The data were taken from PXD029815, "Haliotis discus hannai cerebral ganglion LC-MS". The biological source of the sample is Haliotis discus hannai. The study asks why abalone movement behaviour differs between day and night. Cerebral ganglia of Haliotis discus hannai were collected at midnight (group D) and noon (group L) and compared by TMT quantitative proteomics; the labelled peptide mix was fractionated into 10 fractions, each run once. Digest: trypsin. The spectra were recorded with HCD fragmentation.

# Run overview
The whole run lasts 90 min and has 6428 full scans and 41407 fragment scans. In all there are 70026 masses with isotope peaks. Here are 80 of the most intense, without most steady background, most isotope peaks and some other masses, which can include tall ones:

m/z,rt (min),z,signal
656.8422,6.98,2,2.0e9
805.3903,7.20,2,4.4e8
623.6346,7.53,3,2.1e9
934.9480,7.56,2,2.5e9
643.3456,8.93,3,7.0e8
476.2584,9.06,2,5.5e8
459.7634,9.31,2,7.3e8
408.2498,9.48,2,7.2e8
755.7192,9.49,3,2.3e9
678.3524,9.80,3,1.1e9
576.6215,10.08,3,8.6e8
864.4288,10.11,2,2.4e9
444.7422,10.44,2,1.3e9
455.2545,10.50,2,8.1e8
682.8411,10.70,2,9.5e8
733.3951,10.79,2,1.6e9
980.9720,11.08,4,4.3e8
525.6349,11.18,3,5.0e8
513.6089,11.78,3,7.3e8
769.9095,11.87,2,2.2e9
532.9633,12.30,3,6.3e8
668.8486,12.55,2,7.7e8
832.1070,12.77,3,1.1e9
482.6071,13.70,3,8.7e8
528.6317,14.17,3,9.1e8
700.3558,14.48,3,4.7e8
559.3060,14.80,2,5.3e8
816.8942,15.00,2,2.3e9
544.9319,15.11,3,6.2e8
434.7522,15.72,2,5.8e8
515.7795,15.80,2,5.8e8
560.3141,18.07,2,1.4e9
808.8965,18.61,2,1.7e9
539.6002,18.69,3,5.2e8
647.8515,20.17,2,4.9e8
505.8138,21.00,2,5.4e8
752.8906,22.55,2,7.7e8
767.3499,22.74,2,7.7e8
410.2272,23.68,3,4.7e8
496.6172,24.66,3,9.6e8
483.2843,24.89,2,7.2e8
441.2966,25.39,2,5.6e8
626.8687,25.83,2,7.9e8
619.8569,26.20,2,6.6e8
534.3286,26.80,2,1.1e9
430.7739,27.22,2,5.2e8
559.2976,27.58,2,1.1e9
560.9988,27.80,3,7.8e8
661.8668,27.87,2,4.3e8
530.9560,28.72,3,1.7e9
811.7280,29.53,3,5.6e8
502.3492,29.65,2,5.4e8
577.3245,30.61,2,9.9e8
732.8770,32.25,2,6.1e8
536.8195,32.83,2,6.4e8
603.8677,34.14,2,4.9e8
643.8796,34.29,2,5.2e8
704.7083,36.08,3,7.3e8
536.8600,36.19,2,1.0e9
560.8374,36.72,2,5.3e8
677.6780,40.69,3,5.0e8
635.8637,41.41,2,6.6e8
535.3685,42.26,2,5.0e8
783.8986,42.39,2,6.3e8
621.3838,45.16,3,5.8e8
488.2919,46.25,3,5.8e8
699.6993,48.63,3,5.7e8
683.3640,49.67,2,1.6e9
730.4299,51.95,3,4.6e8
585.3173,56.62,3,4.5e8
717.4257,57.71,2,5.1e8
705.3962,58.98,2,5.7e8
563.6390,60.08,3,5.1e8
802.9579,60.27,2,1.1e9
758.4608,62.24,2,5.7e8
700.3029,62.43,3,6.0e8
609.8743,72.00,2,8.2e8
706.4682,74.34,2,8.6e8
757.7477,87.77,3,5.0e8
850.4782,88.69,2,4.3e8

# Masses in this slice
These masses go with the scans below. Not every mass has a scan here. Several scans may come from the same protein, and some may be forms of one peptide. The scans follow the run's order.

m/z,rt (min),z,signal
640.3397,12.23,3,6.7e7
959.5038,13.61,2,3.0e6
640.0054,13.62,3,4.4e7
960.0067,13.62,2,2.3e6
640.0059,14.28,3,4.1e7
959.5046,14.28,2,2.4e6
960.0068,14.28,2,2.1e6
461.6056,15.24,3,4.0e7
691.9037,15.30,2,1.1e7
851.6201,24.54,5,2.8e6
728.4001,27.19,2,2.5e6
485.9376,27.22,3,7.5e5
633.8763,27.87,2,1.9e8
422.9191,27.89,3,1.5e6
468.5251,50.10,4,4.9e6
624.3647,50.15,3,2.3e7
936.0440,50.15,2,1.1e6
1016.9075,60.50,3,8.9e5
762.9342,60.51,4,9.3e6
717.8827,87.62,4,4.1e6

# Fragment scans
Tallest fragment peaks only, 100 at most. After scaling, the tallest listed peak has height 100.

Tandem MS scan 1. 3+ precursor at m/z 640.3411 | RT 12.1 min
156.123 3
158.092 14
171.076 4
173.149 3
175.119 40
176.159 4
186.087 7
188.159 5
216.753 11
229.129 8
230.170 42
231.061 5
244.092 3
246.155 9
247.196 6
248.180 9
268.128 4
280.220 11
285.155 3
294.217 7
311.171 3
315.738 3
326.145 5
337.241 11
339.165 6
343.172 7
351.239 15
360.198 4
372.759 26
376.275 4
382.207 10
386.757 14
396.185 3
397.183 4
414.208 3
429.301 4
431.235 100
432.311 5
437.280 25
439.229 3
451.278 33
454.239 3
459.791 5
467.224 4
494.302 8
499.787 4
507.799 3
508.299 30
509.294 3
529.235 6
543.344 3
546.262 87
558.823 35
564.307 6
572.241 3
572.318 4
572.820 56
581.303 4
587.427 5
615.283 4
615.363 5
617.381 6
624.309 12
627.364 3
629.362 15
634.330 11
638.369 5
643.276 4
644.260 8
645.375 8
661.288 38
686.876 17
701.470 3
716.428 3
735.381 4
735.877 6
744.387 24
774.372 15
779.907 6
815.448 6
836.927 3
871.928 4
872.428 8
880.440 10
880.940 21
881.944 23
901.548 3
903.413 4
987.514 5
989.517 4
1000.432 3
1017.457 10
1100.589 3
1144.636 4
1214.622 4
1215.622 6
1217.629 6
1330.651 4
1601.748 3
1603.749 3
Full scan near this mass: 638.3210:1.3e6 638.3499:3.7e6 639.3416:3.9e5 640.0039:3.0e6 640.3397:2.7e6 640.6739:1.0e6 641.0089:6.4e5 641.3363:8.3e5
Assignments: y1-NH3 = 158.092, y1 = 175.119, int. NA = 186.087, y2-NH3 = 229.129, intact tag = 230.170, int. N(deam)D = 231.061, int. EN = 244.092, y2 = 246.155, b1²⁺ = 294.217, y3-NH3 = 343.172, b2²⁺ = 351.239, y3 = 360.198, b3²⁺ = 386.757, y4-NH3 = 414.208, y4 = 431.235, b4²⁺ = 451.278, b5-NH3²⁺ = 499.787, b5²⁺ = 508.299, y5-NH3 = 529.235, y5 = 546.262, b6-NH3²⁺ = 564.307, b6²⁺ = 572.820, b1 = 587.427, b7²⁺ = 629.362, precursor-NH3³⁺ = 634.330, y6-H2O = 643.276, y6-NH3 = 644.260, y6 = 661.288, b8²⁺ = 686.876, b2 = 701.470, b9-H2O²⁺ = 735.381, b9-NH3²⁺ = 735.877, b9²⁺ = 744.387, y7 = 774.372, b10²⁺ = 779.907, b11²⁺ = 836.927, b4 = 901.548, y8 = 903.413, y9-NH3 = 1000.432, y9 = 1017.457, b6 = 1144.636
What it could be: {"(tmt)-K(tmt)NAENELN(deam)DANAR isolated at M+1": "very likely, 90%"}

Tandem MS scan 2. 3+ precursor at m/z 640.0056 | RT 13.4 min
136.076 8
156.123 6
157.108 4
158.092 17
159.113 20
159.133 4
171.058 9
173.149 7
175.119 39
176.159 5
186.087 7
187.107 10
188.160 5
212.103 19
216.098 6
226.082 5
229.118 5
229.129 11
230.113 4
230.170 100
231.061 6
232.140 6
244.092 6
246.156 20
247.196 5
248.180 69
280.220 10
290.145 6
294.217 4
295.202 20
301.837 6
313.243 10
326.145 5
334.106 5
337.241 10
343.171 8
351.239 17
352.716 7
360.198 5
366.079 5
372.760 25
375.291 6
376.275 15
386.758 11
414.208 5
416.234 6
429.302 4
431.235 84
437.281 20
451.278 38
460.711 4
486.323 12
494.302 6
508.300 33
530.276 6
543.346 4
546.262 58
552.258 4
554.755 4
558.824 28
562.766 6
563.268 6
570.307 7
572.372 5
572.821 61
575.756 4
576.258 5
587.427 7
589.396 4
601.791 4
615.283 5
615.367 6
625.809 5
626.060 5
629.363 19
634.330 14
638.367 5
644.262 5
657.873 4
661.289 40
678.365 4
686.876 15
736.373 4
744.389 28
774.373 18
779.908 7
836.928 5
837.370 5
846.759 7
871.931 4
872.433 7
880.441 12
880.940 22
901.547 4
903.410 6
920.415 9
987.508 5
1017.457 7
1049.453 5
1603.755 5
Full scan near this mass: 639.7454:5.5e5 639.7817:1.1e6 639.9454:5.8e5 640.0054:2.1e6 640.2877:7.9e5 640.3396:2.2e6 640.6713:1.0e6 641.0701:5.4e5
Assignments: y1-H2O = 157.108, y1-NH3 = 158.092, y1 = 175.119, int. NA = 186.087, int. EN-CO = 216.098, int. EN-H2O = 226.082, int. LN(deam) = 229.118, y2-NH3 = 229.129, intact tag = 230.170, int. N(deam)D = 231.061, int. EN = 244.092, y2 = 246.156, b1²⁺ = 294.217, y3-NH3 = 343.171, b2²⁺ = 351.239, y3 = 360.198, b3²⁺ = 386.758, y4-NH3 = 414.208, y4 = 431.235, b4²⁺ = 451.278, b5²⁺ = 508.300, y5 = 546.262, b6²⁺ = 572.821, b1 = 587.427, b7²⁺ = 629.363, precursor-NH3³⁺ = 634.330, y6-NH3 = 644.262, y6 = 661.289, b8-NH3²⁺ = 678.365, b8²⁺ = 686.876, b9²⁺ = 744.389, y7 = 774.373, b10²⁺ = 779.908, b11²⁺ = 836.928, b4 = 901.547, y8 = 903.410, y9 = 1017.457
What it could be: {"(tmt)-K(tmt)NAENELN(deam)DANAR": "near certain, 99%"}

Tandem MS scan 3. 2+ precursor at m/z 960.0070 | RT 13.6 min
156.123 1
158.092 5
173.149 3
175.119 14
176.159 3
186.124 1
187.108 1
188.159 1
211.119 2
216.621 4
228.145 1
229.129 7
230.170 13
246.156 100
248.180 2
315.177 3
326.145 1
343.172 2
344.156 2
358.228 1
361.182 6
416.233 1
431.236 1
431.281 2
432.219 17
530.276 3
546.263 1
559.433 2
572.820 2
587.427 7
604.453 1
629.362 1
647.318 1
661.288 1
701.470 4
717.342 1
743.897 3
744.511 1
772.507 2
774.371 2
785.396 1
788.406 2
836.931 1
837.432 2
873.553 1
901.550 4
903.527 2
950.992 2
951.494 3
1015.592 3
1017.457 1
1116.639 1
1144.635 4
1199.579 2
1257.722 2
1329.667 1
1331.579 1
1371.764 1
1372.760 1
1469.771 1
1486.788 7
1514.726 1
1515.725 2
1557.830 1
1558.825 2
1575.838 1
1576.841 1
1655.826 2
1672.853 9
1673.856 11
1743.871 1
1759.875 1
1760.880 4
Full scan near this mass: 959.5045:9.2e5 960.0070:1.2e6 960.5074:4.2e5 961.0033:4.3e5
Assignments: y1-NH3 = 158.092, y1 = 175.119, y2-H2O = 228.145, y2-NH3 = 229.129, intact tag = 230.170, y2 = 246.156, y3-H2O = 343.172, y3-NH3 = 344.156, y3 = 361.182, y4 = 432.219, a1 = 559.433, b6²⁺ = 572.820, b1 = 587.427, b7²⁺ = 629.362, y6 = 661.288, b2 = 701.470, b9²⁺ = 743.897, a3 = 744.511, b3 = 772.507, y7 = 774.371, b11²⁺ = 836.931, b11²⁺ isotope = 837.432, a4 = 873.553, b4 = 901.550, precursor-NH3²⁺ = 950.992, precursor-NH3²⁺ isotope = 951.494, b5 = 1015.592, y9 = 1017.457, a6 = 1116.639, b6 = 1144.635, b7 = 1257.722, y12 = 1331.579, b8 = 1371.764, b8 isotope = 1372.760, b9-NH3 = 1469.771, b9 = 1486.788, b10 = 1557.830, b10 isotope = 1558.825, b11-NH3 = 1655.826, b11 = 1672.853, b11 isotope = 1673.856
What it could be: {"(tmt)-K(tmt)NAENELNDAN(deam)AR isolated at M+1": "very likely, 90%"}

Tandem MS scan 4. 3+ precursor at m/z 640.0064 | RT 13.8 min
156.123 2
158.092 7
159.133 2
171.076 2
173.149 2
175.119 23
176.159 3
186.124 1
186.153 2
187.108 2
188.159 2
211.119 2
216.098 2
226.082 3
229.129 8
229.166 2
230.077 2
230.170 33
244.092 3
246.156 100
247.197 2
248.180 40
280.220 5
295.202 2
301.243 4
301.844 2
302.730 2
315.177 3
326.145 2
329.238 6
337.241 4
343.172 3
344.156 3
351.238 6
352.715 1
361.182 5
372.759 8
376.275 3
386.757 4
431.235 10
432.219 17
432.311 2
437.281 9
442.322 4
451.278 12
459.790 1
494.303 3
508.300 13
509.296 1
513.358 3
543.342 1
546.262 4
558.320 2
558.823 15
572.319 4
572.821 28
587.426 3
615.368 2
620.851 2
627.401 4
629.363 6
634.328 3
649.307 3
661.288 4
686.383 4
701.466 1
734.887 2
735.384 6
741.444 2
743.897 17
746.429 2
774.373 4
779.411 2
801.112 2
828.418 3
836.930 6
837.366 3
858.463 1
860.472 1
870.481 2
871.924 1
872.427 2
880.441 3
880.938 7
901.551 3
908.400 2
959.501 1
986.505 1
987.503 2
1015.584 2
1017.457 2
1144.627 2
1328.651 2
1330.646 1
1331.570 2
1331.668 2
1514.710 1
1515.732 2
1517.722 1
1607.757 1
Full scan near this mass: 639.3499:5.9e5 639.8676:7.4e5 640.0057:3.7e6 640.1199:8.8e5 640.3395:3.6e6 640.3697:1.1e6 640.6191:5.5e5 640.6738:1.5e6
The same precursor as scan 2 and at about the same time. A modification may sit on another residue here, which would move the fragments between the two sites. Shared peaks include scan 2's b6²⁺, b7²⁺, b11²⁺, y1, y2, y6, y7 and y9.
Assignments: y1-NH3 = 158.092, y1 = 175.119, int. EN-CO = 216.098, int. EN-H2O = 226.082, y2-NH3 = 229.129, int. ND = 230.077, intact tag = 230.170, int. EN = 244.092, y2 = 246.156, y3-H2O = 343.172, y3-NH3 = 344.156, b2²⁺ = 351.238, y3 = 361.182, b3²⁺ = 386.757, y4 = 432.219, b4²⁺ = 451.278, b5²⁺ = 508.300, b6²⁺ = 572.821, b1 = 587.426, b7-NH3²⁺ = 620.851, b7²⁺ = 629.363, precursor-NH3³⁺ = 634.328, y6 = 661.288, b8²⁺ = 686.383, b2 = 701.466, b9-H2O²⁺ = 734.887, b9-NH3²⁺ = 735.384, b9²⁺ = 743.897, y7 = 774.373, b10²⁺ = 779.411, b11-NH3²⁺ = 828.418, b11²⁺ = 836.930, b4 = 901.551, precursor²⁺ = 959.501, b5 = 1015.584, y9 = 1017.457, b6 = 1144.627, y12 = 1331.570
What it could be: {"(tmt)-K(tmt)NAENELNDAN(deam)AR": "near certain, 99%"}

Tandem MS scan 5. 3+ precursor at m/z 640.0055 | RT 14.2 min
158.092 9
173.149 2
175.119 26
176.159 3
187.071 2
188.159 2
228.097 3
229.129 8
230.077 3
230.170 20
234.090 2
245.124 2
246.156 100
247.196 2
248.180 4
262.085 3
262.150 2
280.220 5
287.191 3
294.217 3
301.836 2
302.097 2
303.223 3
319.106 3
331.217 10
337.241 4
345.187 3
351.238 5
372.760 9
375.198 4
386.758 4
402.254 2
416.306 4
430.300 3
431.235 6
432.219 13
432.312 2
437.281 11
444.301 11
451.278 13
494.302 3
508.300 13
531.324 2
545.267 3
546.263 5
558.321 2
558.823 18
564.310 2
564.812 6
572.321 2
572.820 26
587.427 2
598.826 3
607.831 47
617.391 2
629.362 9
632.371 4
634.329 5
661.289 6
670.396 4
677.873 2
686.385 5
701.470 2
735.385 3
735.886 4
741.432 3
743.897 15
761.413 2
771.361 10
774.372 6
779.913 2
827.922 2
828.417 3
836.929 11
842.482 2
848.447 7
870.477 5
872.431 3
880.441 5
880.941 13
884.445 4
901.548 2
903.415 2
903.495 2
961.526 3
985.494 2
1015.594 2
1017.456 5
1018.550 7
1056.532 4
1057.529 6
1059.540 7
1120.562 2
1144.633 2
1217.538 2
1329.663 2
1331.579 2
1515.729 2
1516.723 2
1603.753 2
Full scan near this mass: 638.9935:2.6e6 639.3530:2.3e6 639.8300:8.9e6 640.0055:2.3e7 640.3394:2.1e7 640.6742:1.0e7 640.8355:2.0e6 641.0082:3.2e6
The same precursor as scan 2. A modification may sit on another residue here, which would move the fragments between the two sites. Recurring here: that scan's b7²⁺, b11²⁺, y1, y2, y6, y7, y8 and y9.
Assignments: y1-NH3 = 158.092, y1 = 175.119, int. DA = 187.071, y2-NH3 = 229.129, int. ND = 230.077, intact tag = 230.170, y2 = 246.156, b1²⁺ = 294.217, int. DAN(deam) = 302.097, b2²⁺ = 351.238, b3²⁺ = 386.758, y4 = 432.219, b4²⁺ = 451.278, b5²⁺ = 508.300, b6-NH3²⁺ = 564.310, b6²⁺ = 572.820, b1 = 587.427, b7²⁺ = 629.362, precursor-NH3³⁺ = 634.329, y6 = 661.289, b8-NH3²⁺ = 677.873, b8²⁺ = 686.385, b2 = 701.470, b9-NH3²⁺ = 735.385, b9-NH3²⁺ isotope = 735.886, b9²⁺ = 743.897, y7 = 774.372, b11-H2O²⁺ = 827.922, b11-NH3²⁺ = 828.417, b11²⁺ = 836.929, b4 = 901.548, y8 = 903.415, b5 = 1015.594, y9 = 1017.456, b6 = 1144.633, y11 = 1217.538, y12 = 1331.579
What it could be: {"(tmt)-K(tmt)NAENELNDAN(deam)AR": "near certain, 99%"}

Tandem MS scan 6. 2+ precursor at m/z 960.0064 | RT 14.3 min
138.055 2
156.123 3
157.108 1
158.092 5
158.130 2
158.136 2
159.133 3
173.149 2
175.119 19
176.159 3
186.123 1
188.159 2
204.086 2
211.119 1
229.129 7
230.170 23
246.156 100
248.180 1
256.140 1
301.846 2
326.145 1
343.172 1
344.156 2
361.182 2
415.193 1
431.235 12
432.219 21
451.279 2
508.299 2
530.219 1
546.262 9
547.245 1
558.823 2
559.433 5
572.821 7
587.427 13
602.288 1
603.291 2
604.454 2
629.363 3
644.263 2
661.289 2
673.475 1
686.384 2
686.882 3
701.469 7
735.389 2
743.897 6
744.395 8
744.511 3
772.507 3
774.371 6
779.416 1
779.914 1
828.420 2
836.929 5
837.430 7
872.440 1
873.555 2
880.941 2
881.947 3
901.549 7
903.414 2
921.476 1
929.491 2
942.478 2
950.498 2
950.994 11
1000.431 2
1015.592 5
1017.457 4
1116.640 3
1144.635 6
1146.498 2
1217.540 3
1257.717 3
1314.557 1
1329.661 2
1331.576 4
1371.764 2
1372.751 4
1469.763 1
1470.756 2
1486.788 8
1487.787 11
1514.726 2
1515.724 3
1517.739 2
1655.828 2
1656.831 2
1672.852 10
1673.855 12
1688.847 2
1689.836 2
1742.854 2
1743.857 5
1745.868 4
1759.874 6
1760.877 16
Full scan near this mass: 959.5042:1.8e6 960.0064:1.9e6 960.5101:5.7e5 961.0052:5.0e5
Assignments: y1-H2O = 157.108, y1-NH3 = 158.092, y1 = 175.119, y2-NH3 = 229.129, intact tag = 230.170, y2 = 246.156, y3-H2O = 343.172, y3-NH3 = 344.156, y3 = 361.182, y4-NH3 = 415.193, y4 = 432.219, y5-NH3 = 530.219, y5 = 547.245, a1 = 559.433, b6²⁺ = 572.821, b1 = 587.427, b7²⁺ = 629.363, y6-NH3 = 644.263, y6 = 661.289, a2 = 673.475, b8²⁺ = 686.384, b8²⁺ isotope = 686.882, b2 = 701.469, b9-NH3²⁺ = 735.389, b9²⁺ = 743.897, b9²⁺ isotope = 744.395, a3 = 744.511, b3 = 772.507, y7 = 774.371, b10²⁺ = 779.416, b10²⁺ isotope = 779.914, b11-NH3²⁺ = 828.420, b11²⁺ = 836.929, b11²⁺ isotope = 837.430, b12²⁺ = 872.440, a4 = 873.555, b4 = 901.549, y8 = 903.414, precursor-H2O²⁺ = 950.498, precursor-NH3²⁺ = 950.994, y9-NH3 = 1000.431, b5 = 1015.592, y9 = 1017.457, a6 = 1116.640, b6 = 1144.635, y10 = 1146.498, y11 = 1217.540, b7 = 1257.717, y12-NH3 = 1314.557, y12 = 1331.576, b8 = 1371.764, b9-NH3 = 1469.763, b9-NH3 isotope = 1470.756, b9 = 1486.788, b9 isotope = 1487.787, b11-NH3 = 1655.828, b11-NH3 isotope = 1656.831, b11 = 1672.852, b11 isotope = 1673.855
What it could be: {"(tmt)-K(tmt)NAENELNDAN(deam)AR isolated at M+1": "very likely, 90%"}

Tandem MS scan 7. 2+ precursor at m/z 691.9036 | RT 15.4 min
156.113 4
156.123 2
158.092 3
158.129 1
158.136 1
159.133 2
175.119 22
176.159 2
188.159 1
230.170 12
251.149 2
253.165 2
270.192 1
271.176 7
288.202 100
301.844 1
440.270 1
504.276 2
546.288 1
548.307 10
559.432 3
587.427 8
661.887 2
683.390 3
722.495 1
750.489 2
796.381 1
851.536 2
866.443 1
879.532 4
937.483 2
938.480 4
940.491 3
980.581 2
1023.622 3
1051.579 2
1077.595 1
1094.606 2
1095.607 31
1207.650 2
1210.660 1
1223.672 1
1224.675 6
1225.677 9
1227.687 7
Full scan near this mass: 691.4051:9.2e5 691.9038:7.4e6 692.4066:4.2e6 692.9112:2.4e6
Assignments: y1-NH3 = 158.092, y1 = 175.119, intact tag = 230.170, y2-H2O = 270.192, y2-NH3 = 271.176, y2 = 288.202, y4 = 504.276, b5²⁺ = 548.307, a1 = 559.432, b1 = 587.427, precursor-NH3²⁺ = 683.390, a2 = 722.495, b2 = 750.489, y6 = 796.381, a3 = 851.536, b3 = 879.532, b4 = 980.581, b5-H2O = 1077.595, b5 = 1095.607
What it could be: {"(tmt)-K(tmt)YETDIR": "near certain, 99%"}

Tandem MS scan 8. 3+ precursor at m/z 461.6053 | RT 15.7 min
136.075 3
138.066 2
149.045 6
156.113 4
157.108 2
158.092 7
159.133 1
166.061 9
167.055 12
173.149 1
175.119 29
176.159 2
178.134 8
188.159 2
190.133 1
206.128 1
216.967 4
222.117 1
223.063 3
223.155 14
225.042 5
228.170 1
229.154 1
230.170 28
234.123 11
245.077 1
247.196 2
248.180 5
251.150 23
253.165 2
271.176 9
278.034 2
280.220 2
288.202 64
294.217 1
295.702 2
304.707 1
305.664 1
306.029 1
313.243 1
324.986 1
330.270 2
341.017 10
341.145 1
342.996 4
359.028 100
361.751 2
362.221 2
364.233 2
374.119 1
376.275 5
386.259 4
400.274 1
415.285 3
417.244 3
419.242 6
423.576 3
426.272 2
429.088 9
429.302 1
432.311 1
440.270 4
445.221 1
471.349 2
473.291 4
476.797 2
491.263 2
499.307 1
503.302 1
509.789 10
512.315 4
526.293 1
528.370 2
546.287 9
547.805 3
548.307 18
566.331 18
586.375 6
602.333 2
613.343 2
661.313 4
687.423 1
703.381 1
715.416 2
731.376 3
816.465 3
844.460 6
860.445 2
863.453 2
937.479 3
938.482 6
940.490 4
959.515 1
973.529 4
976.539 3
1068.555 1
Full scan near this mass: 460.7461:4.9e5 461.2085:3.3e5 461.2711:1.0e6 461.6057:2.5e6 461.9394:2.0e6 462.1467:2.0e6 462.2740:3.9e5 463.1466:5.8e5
The same neutral mass as scan 7, in a different charge state and at about the same time. Recurring here: scan 7's b5²⁺, y1 and y2.
Assignments: imm Y = 136.075, y1-H2O = 157.108, y1-NH3 = 158.092, y1 = 175.119, intact tag = 230.170, y2-NH3 = 271.176, y2 = 288.202, b1²⁺ = 294.217, b3²⁺ = 440.270, b5²⁺ = 548.307
What it could be: {"(tmt)-K(tmt)YETDIR": "very likely, 85%"}

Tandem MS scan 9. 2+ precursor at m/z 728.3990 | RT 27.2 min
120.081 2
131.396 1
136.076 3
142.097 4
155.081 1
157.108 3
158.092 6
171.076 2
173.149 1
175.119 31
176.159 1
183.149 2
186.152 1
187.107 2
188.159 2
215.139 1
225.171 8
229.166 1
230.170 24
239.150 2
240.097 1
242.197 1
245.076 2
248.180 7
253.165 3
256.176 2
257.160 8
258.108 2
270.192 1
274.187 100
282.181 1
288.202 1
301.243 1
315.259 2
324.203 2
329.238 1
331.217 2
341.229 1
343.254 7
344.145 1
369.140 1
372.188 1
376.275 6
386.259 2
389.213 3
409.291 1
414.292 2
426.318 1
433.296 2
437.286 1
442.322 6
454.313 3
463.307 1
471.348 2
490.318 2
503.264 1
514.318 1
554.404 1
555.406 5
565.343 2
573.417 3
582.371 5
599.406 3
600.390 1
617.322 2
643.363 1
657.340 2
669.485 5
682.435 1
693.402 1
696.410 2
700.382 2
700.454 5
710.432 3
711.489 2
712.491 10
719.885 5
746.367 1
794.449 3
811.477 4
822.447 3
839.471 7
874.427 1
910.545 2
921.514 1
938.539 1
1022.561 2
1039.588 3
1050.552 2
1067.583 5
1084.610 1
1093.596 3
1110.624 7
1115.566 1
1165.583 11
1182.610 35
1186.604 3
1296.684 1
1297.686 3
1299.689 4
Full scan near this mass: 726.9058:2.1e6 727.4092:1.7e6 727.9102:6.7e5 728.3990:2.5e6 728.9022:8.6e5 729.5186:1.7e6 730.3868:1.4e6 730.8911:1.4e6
Assignments: y1-H2O = 157.108, y1-NH3 = 158.092, y1 = 175.119, int. QE-H2O = 240.097, a2 = 242.197, int. ED = 245.076, b2-NH3 = 253.165, y2-H2O = 256.176, y2-NH3 = 257.160, int. QE = 258.108, b2 = 270.192, y2 = 274.187, b3-NH3 = 324.203, b3 = 341.229, int. VED = 344.145, y3-NH3 = 372.188, y3 = 389.213, a4 = 426.318, b4-NH3 = 437.286, b4 = 454.313, b5-NH3 = 565.343, b5 = 582.371, y5 = 617.322, a6 = 682.435, b6-NH3 = 693.402, b6 = 710.432, precursor-NH3²⁺ = 719.885, y6 = 746.367, a7 = 811.477, b7-NH3 = 822.447, b7 = 839.471, y7 = 874.427, a8 = 910.545, b8-NH3 = 921.514, b8 = 938.539, a9 = 1039.588, b9-NH3 = 1050.552, b9 = 1067.583, y9 = 1115.566, b10-NH3 = 1165.583, b10 = 1182.610, y10 = 1186.604, y11 = 1299.689
What it could be: {"RIALQQEVEDVR": "near certain, 99%"}

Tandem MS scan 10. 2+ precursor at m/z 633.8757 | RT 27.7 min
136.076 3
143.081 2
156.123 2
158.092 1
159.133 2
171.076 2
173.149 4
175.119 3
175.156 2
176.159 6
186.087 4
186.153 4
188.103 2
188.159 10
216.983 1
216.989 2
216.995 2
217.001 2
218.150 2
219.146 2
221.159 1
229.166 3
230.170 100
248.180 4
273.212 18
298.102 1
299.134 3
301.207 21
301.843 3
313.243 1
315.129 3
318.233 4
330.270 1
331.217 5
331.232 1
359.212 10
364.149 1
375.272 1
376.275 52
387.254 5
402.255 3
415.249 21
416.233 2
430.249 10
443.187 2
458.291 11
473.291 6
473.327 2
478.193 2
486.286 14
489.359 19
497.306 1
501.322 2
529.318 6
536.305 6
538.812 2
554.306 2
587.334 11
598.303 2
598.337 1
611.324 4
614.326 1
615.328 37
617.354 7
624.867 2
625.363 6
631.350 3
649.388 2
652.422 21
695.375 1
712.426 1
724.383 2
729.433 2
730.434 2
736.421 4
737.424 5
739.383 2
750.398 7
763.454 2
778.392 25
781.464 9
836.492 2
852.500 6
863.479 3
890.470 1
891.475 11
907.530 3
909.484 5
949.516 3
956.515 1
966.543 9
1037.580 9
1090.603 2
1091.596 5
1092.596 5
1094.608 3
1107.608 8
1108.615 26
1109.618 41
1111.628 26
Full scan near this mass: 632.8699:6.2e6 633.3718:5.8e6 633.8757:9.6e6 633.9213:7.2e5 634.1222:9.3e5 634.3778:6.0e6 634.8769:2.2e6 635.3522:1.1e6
Assignments: imm Y = 136.076, int. NA-CO = 158.092, int. NA = 186.087, intact tag = 230.170, a1 = 273.212, b1 = 301.207, int. NAE = 315.129, int. AEY = 364.149, y1 = 376.275, a2 = 387.254, b2 = 415.249, a3 = 458.291, int. NAEY = 478.193, b3 = 486.286, y2 = 489.359, a4 = 587.334, b4-NH3 = 598.303, b4 = 615.328, precursor-H2O²⁺ = 624.867, precursor-NH3²⁺ = 625.363, y3 = 652.422, a5 = 750.398, y4-H2O = 763.454, b5 = 778.392, y4 = 781.464, y5 = 852.500, a6 = 863.479, b6 = 891.475, y6-NH3 = 949.516, y6 = 966.543
What it could be: {"(tmt)-ANAEYLK(tmt)": "near certain, 99%"}

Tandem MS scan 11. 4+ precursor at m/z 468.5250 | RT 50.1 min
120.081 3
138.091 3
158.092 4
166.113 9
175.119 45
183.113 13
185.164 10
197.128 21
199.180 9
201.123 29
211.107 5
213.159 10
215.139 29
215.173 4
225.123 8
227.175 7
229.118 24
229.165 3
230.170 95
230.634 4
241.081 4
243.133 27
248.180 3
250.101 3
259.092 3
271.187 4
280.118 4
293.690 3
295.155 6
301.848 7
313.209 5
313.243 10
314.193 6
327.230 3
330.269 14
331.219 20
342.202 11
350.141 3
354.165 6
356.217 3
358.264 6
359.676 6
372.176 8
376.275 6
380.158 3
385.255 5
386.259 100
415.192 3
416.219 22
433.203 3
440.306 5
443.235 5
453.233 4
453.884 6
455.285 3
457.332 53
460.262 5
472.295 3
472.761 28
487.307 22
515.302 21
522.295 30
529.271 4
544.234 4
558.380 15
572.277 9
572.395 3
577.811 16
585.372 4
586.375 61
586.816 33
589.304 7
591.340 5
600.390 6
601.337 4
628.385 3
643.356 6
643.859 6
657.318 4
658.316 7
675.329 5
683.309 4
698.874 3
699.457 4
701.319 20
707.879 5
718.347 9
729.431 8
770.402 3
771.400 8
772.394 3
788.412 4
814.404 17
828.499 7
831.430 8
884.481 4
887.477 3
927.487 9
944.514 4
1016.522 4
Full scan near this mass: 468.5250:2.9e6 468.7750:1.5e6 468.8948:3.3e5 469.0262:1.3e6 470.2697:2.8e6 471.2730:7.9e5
Assignments: y1-NH3 = 158.092, y2²⁺ = 166.113, y1 = 175.119, int. VL-CO = 185.164, int. LL-CO = 199.180, int. EV-CO = 201.123, int. EV-H2O = 211.107, int. VL = 213.159, int. EL-CO = 215.139, int. EL-H2O = 225.123, int. LL = 227.175, int. EV = 229.118, intact tag = 230.170, y3²⁺ = 230.634, int. EE-H2O = 241.081, int. EL = 243.133, int. EE = 259.092, b3²⁺ = 293.690, y4²⁺ = 295.155, y2-H2O = 313.209, y2-NH3 = 314.193, y2 = 331.219, int. LEV = 342.202, int. ELE-H2O = 354.165, int. LLE = 356.217, y5²⁺ = 359.676, int. ELE = 372.176, int. EER = 415.192, y6²⁺ = 416.219, b2-NH3 = 440.306, y3-NH3 = 443.235, b6-H2O²⁺ = 455.285, b2 = 457.332, y3 = 460.262, y7²⁺ = 472.761, int. K(tmt)E = 487.307, y8²⁺ = 522.295, int. EEER = 544.234, a3 = 558.380, y4-NH3 = 572.277, y9-H2O²⁺ = 577.811, b3 = 586.375, y9²⁺ = 586.816, y4 = 589.304, y12³⁺ = 591.340, int. K(tmt)EL = 600.390, y10²⁺ = 643.356, y10²⁺ isotope = 643.859, y11-H2O²⁺ = 698.874, b4 = 699.457, y5-NH3 = 701.319, y11²⁺ = 707.879, y5 = 718.347, int. K(tmt)ELE = 729.431, y6-NH3 = 814.404, b5 = 828.499, y6 = 831.430, y7-NH3 = 927.487, y7 = 944.514
What it could be: {"VK(tmt)ELEVLLEEERR": "near certain, 99%"}

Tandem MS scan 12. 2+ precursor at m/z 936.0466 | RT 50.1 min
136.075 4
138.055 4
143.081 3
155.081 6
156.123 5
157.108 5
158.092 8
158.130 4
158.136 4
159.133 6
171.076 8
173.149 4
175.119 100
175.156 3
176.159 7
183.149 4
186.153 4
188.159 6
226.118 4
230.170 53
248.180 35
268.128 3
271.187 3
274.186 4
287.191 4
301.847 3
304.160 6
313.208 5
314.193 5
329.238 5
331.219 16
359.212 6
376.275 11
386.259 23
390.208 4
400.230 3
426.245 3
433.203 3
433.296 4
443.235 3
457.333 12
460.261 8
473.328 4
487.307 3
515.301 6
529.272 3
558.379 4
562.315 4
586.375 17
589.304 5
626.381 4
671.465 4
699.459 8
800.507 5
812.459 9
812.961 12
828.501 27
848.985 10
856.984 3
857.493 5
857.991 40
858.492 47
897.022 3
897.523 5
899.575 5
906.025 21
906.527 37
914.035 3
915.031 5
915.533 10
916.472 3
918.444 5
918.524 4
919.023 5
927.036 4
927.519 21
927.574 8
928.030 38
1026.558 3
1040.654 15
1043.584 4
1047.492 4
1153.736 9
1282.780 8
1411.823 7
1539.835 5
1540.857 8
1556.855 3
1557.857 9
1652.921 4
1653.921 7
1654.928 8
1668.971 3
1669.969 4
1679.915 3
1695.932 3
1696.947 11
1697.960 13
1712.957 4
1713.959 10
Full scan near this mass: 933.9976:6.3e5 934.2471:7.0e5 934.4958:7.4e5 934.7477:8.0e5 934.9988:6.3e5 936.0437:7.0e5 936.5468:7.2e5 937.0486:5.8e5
Same neutral mass as scan 11, at another charge and at about the same time. The peaks in common include scan 11's b2, b3, b4, b5, y1, y2, y3 and y4.
Assignments: y1-H2O = 157.108, y1-NH3 = 158.092, y1 = 175.119, intact tag = 230.170, y2-H2O = 313.208, y2-NH3 = 314.193, y2 = 331.219, y3-NH3 = 443.235, b2 = 457.333, y3 = 460.261, a3 = 558.379, b3 = 586.375, y4 = 589.304, a4 = 671.465, b4 = 699.459, a5 = 800.507, b5 = 828.501, b12²⁺ = 848.985, a6 = 899.575, precursor-H2O²⁺ = 927.036, b6 = 927.574, y8-NH3 = 1026.558, b7 = 1040.654, y8 = 1043.584, b8 = 1153.736, b9 = 1282.780, b10 = 1411.823, b11 = 1540.857
What it could be: {"VK(tmt)ELEVLLEEERR": "near certain, 99%"}

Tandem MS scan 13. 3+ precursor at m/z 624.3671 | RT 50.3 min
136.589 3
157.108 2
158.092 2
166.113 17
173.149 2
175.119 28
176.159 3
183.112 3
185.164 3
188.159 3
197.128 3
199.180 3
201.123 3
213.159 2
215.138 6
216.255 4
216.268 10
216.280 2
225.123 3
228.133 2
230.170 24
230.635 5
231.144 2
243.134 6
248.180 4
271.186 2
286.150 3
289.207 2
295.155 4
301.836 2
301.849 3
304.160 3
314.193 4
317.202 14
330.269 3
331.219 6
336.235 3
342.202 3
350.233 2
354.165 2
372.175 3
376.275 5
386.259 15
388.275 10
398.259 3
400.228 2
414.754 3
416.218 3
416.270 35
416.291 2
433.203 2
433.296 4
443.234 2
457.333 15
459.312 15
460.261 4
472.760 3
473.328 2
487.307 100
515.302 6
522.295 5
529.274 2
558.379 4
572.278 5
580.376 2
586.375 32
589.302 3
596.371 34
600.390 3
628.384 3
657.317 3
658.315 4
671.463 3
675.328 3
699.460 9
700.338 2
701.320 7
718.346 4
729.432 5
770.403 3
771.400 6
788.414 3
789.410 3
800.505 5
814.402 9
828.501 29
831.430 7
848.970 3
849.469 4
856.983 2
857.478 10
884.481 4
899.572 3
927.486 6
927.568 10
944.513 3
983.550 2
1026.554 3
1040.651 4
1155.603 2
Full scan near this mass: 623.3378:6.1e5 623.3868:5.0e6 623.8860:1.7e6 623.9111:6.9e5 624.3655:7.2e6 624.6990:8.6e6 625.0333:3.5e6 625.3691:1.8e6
The same neutral mass as scan 12, at another charge and at about the same time. Recurring here: scan 12's b4, b5, b6, b7, y1, y2, y3 and y4.
Assignments: y1-H2O = 157.108, y1-NH3 = 158.092, y2²⁺ = 166.113, y1 = 175.119, intact tag = 230.170, y3²⁺ = 230.635, y4-H2O²⁺ = 286.150, y4²⁺ = 295.155, y2-NH3 = 314.193, y2 = 331.219, int. LEV = 342.202, b4²⁺ = 350.233, int. ELE-H2O = 354.165, int. ELE = 372.175, b5²⁺ = 414.754, y6²⁺ = 416.218, y3-NH3 = 443.234, b2 = 457.333, y3 = 460.261, y7²⁺ = 472.760, y8²⁺ = 522.295, a3 = 558.379, y4-NH3 = 572.278, b3 = 586.375, y4 = 589.302, int. K(tmt)EL = 600.390, a4 = 671.463, b4 = 699.460, y5-H2O = 700.338, y5-NH3 = 701.320, y5 = 718.346, int. K(tmt)ELE = 729.432, a5 = 800.505, y6-NH3 = 814.402, b5 = 828.501, y6 = 831.430, a6 = 899.572, y7-NH3 = 927.486, b6 = 927.568, y7 = 944.513, y8-NH3 = 1026.554, b7 = 1040.651, y9-NH3 = 1155.603
What it could be: {"VK(tmt)ELEVLLEEERR": "near certain, 99%"}

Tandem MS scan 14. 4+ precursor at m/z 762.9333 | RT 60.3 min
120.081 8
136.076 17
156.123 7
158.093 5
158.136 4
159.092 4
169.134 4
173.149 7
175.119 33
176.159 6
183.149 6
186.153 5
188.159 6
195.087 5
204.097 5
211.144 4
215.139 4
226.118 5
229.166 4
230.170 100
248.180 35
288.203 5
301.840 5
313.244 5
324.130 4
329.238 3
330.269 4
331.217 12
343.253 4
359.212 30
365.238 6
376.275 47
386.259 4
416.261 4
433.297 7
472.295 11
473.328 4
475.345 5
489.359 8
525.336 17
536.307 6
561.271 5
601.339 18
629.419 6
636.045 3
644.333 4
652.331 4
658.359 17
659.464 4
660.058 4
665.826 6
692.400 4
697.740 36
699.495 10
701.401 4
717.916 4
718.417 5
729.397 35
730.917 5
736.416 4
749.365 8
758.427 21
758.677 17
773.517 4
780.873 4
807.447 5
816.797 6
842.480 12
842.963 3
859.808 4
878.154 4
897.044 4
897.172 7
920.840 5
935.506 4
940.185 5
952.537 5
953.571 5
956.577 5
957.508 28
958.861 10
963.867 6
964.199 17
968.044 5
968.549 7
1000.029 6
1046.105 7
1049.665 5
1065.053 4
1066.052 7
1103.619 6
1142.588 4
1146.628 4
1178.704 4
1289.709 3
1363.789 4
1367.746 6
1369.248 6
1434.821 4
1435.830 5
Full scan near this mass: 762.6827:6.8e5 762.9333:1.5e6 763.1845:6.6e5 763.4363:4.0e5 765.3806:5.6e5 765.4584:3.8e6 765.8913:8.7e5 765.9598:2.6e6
Assignments: imm Y = 136.076, y1-NH3 = 158.093, y1 = 175.119, intact tag = 230.170, y2 = 288.203, a1 = 331.217, b1 = 359.212, y3 = 416.261, b2 = 472.295, y6²⁺ = 525.336, b3 = 601.339, y12³⁺ = 636.045, b4 = 658.359, y14³⁺ = 697.740, a5 = 701.401, y10²⁺ = 717.916, y10²⁺ isotope = 718.417, b5 = 729.397, precursor-NH3⁴⁺ = 758.427, precursor-NH3⁴⁺ isotope = 758.677, y4 = 773.517, b11²⁺ = 807.447, b6 = 842.480, b12²⁺ = 842.963, b18³⁺ = 878.154, y20³⁺ = 897.172, b19³⁺ = 920.840, b14²⁺ = 935.506, y12²⁺ = 953.571, b7 = 957.508, b15²⁺ = 1000.029, y14²⁺ = 1046.105, y6 = 1049.665, y15²⁺ = 1103.619, b9 = 1142.588, y7 = 1178.704, y9 = 1363.789, y10 = 1434.821, y10 isotope = 1435.830
What it could be: {"(tmt)-ELEGALDNANK(tmt)ANAEYLK(tmt)QIR isolated at M+1": "near certain, 99%"}

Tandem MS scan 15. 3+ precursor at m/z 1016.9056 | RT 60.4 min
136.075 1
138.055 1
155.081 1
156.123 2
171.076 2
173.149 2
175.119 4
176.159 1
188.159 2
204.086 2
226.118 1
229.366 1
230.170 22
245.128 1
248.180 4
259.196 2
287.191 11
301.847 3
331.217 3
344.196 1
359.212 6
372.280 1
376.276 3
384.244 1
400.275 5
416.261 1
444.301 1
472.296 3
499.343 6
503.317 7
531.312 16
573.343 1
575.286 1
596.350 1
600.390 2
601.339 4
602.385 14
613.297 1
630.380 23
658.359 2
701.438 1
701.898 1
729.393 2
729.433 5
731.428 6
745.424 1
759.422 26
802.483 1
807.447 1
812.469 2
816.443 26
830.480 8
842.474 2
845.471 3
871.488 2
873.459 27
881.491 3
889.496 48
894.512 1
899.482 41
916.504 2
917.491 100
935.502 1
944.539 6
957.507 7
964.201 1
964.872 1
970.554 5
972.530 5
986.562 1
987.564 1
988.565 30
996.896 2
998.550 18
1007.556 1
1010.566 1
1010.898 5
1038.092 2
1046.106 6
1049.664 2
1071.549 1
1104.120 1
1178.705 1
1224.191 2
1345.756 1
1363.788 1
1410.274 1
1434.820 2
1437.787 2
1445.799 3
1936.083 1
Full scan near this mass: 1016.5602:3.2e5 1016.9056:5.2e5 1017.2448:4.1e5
Assignments: imm Y = 136.075, y1 = 175.119, intact tag = 230.170, a1 = 331.217, b1 = 359.212, y3 = 416.261, a2 = 444.301, b2 = 472.296, a3 = 573.343, b3 = 601.339, b4 = 658.359, b5 = 729.393, b11²⁺ = 807.447, b6 = 842.474, b14²⁺ = 935.502, b7 = 957.507, precursor-H2O³⁺ = 1010.566, precursor-NH3³⁺ = 1010.898, y14²⁺ = 1046.106, y6 = 1049.664, b8 = 1071.549, y7 = 1178.705, y18²⁺ = 1224.191, y9 = 1363.788, y10 = 1434.820
What it could be: {"(tmt)-ELEGALDNANK(tmt)ANAEYLK(tmt)QIR isolated at M+1": "very likely, 90%"}

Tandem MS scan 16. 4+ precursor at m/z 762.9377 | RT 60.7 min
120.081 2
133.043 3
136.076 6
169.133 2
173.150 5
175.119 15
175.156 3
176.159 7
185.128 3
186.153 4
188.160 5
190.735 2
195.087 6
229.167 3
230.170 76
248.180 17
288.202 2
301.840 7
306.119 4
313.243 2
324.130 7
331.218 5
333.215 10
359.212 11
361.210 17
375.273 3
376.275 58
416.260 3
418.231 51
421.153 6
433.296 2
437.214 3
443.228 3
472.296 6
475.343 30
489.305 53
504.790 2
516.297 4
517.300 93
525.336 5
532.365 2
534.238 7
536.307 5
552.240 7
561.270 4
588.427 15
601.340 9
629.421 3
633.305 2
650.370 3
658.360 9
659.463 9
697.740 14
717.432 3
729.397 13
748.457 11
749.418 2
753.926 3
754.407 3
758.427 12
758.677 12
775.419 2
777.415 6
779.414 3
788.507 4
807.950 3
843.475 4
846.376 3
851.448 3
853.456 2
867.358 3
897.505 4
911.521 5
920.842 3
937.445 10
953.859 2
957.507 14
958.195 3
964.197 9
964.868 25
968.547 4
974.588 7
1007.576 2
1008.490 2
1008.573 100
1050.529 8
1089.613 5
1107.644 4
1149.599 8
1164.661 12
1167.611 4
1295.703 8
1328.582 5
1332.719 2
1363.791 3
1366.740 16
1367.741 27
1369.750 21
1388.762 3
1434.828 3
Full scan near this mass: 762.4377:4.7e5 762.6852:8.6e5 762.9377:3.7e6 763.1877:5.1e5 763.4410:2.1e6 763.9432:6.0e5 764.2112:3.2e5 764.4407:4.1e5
Assignments: imm Y = 136.076, y1 = 175.119, intact tag = 230.170, y2 = 288.202, a1 = 331.218, b1 = 359.212, y3 = 416.260, b2 = 472.296, y6²⁺ = 525.336, b3 = 601.340, b4 = 658.360, y14³⁺ = 697.740, b5 = 729.397, precursor-NH3⁴⁺ = 758.427, precursor-NH3⁴⁺ isotope = 758.677, b19³⁺ = 920.842, b7 = 957.507, y9 = 1363.791, y10 = 1434.828
What it could be: {"(tmt)-ELEGALDNANK(tmt)ANAEYLK(tmt)QIR isolated at M+1": "very likely, 85%"}

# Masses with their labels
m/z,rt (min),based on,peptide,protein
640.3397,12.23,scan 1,(tmt)-K(tmt)NAENELN(deam)DANAR isolated at M+1,Paramyosin (A0A286QYA2)
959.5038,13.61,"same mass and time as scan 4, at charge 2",(tmt)-K(tmt)NAENELNDAN(deam)AR,Paramyosin (A0A286QYA2)
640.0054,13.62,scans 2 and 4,(tmt)-K(tmt)NAENELNDAN(deam)AR,Paramyosin (A0A286QYA2)
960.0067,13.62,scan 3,(tmt)-K(tmt)NAENELNDAN(deam)AR isolated at M+1,Paramyosin (A0A286QYA2)
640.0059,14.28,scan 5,(tmt)-K(tmt)NAENELNDAN(deam)AR,Paramyosin (A0A286QYA2)
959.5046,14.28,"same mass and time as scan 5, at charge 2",(tmt)-K(tmt)NAENELNDAN(deam)AR,Paramyosin (A0A286QYA2)
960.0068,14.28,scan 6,(tmt)-K(tmt)NAENELNDAN(deam)AR isolated at M+1,Paramyosin (A0A286QYA2)
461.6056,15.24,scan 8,(tmt)-K(tmt)YETDIR,Paramyosin (A0A286QYA2)
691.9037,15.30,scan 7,(tmt)-K(tmt)YETDIR,Paramyosin (A0A286QYA2)
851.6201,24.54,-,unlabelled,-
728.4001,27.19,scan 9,RIALQQEVEDVR,Paramyosin (A0A286QYA2)
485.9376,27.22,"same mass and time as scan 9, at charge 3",RIALQQEVEDVR,Paramyosin (A0A286QYA2)
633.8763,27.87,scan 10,(tmt)-ANAEYLK(tmt),Paramyosin (A0A286QYA2)
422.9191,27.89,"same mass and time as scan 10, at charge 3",(tmt)-ANAEYLK(tmt),Paramyosin (A0A286QYA2)
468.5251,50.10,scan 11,VK(tmt)ELEVLLEEERR,Paramyosin (A0A286QYA2)
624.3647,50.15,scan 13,VK(tmt)ELEVLLEEERR,Paramyosin (A0A286QYA2)
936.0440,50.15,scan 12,VK(tmt)ELEVLLEEERR,Paramyosin (A0A286QYA2)
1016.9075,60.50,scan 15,(tmt)-ELEGALDNANK(tmt)ANAEYLK(tmt)QIR isolated at M+1,Paramyosin (A0A286QYA2)
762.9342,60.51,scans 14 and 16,(tmt)-ELEGALDNANK(tmt)ANAEYLK(tmt)QIR isolated at M+1,Paramyosin (A0A286QYA2)
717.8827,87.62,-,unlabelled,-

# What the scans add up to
- Scans 1, 2, 3, 4, 5, 6, 7, 8, 9, 10, 11, 12, 13, 14, 15 and 16: 6 peptides of Paramyosin (A0A286QYA2, Haliotis discus). These scans cover residues 540-567, 573-585, 601-612 and 623-635 of its 860 residues.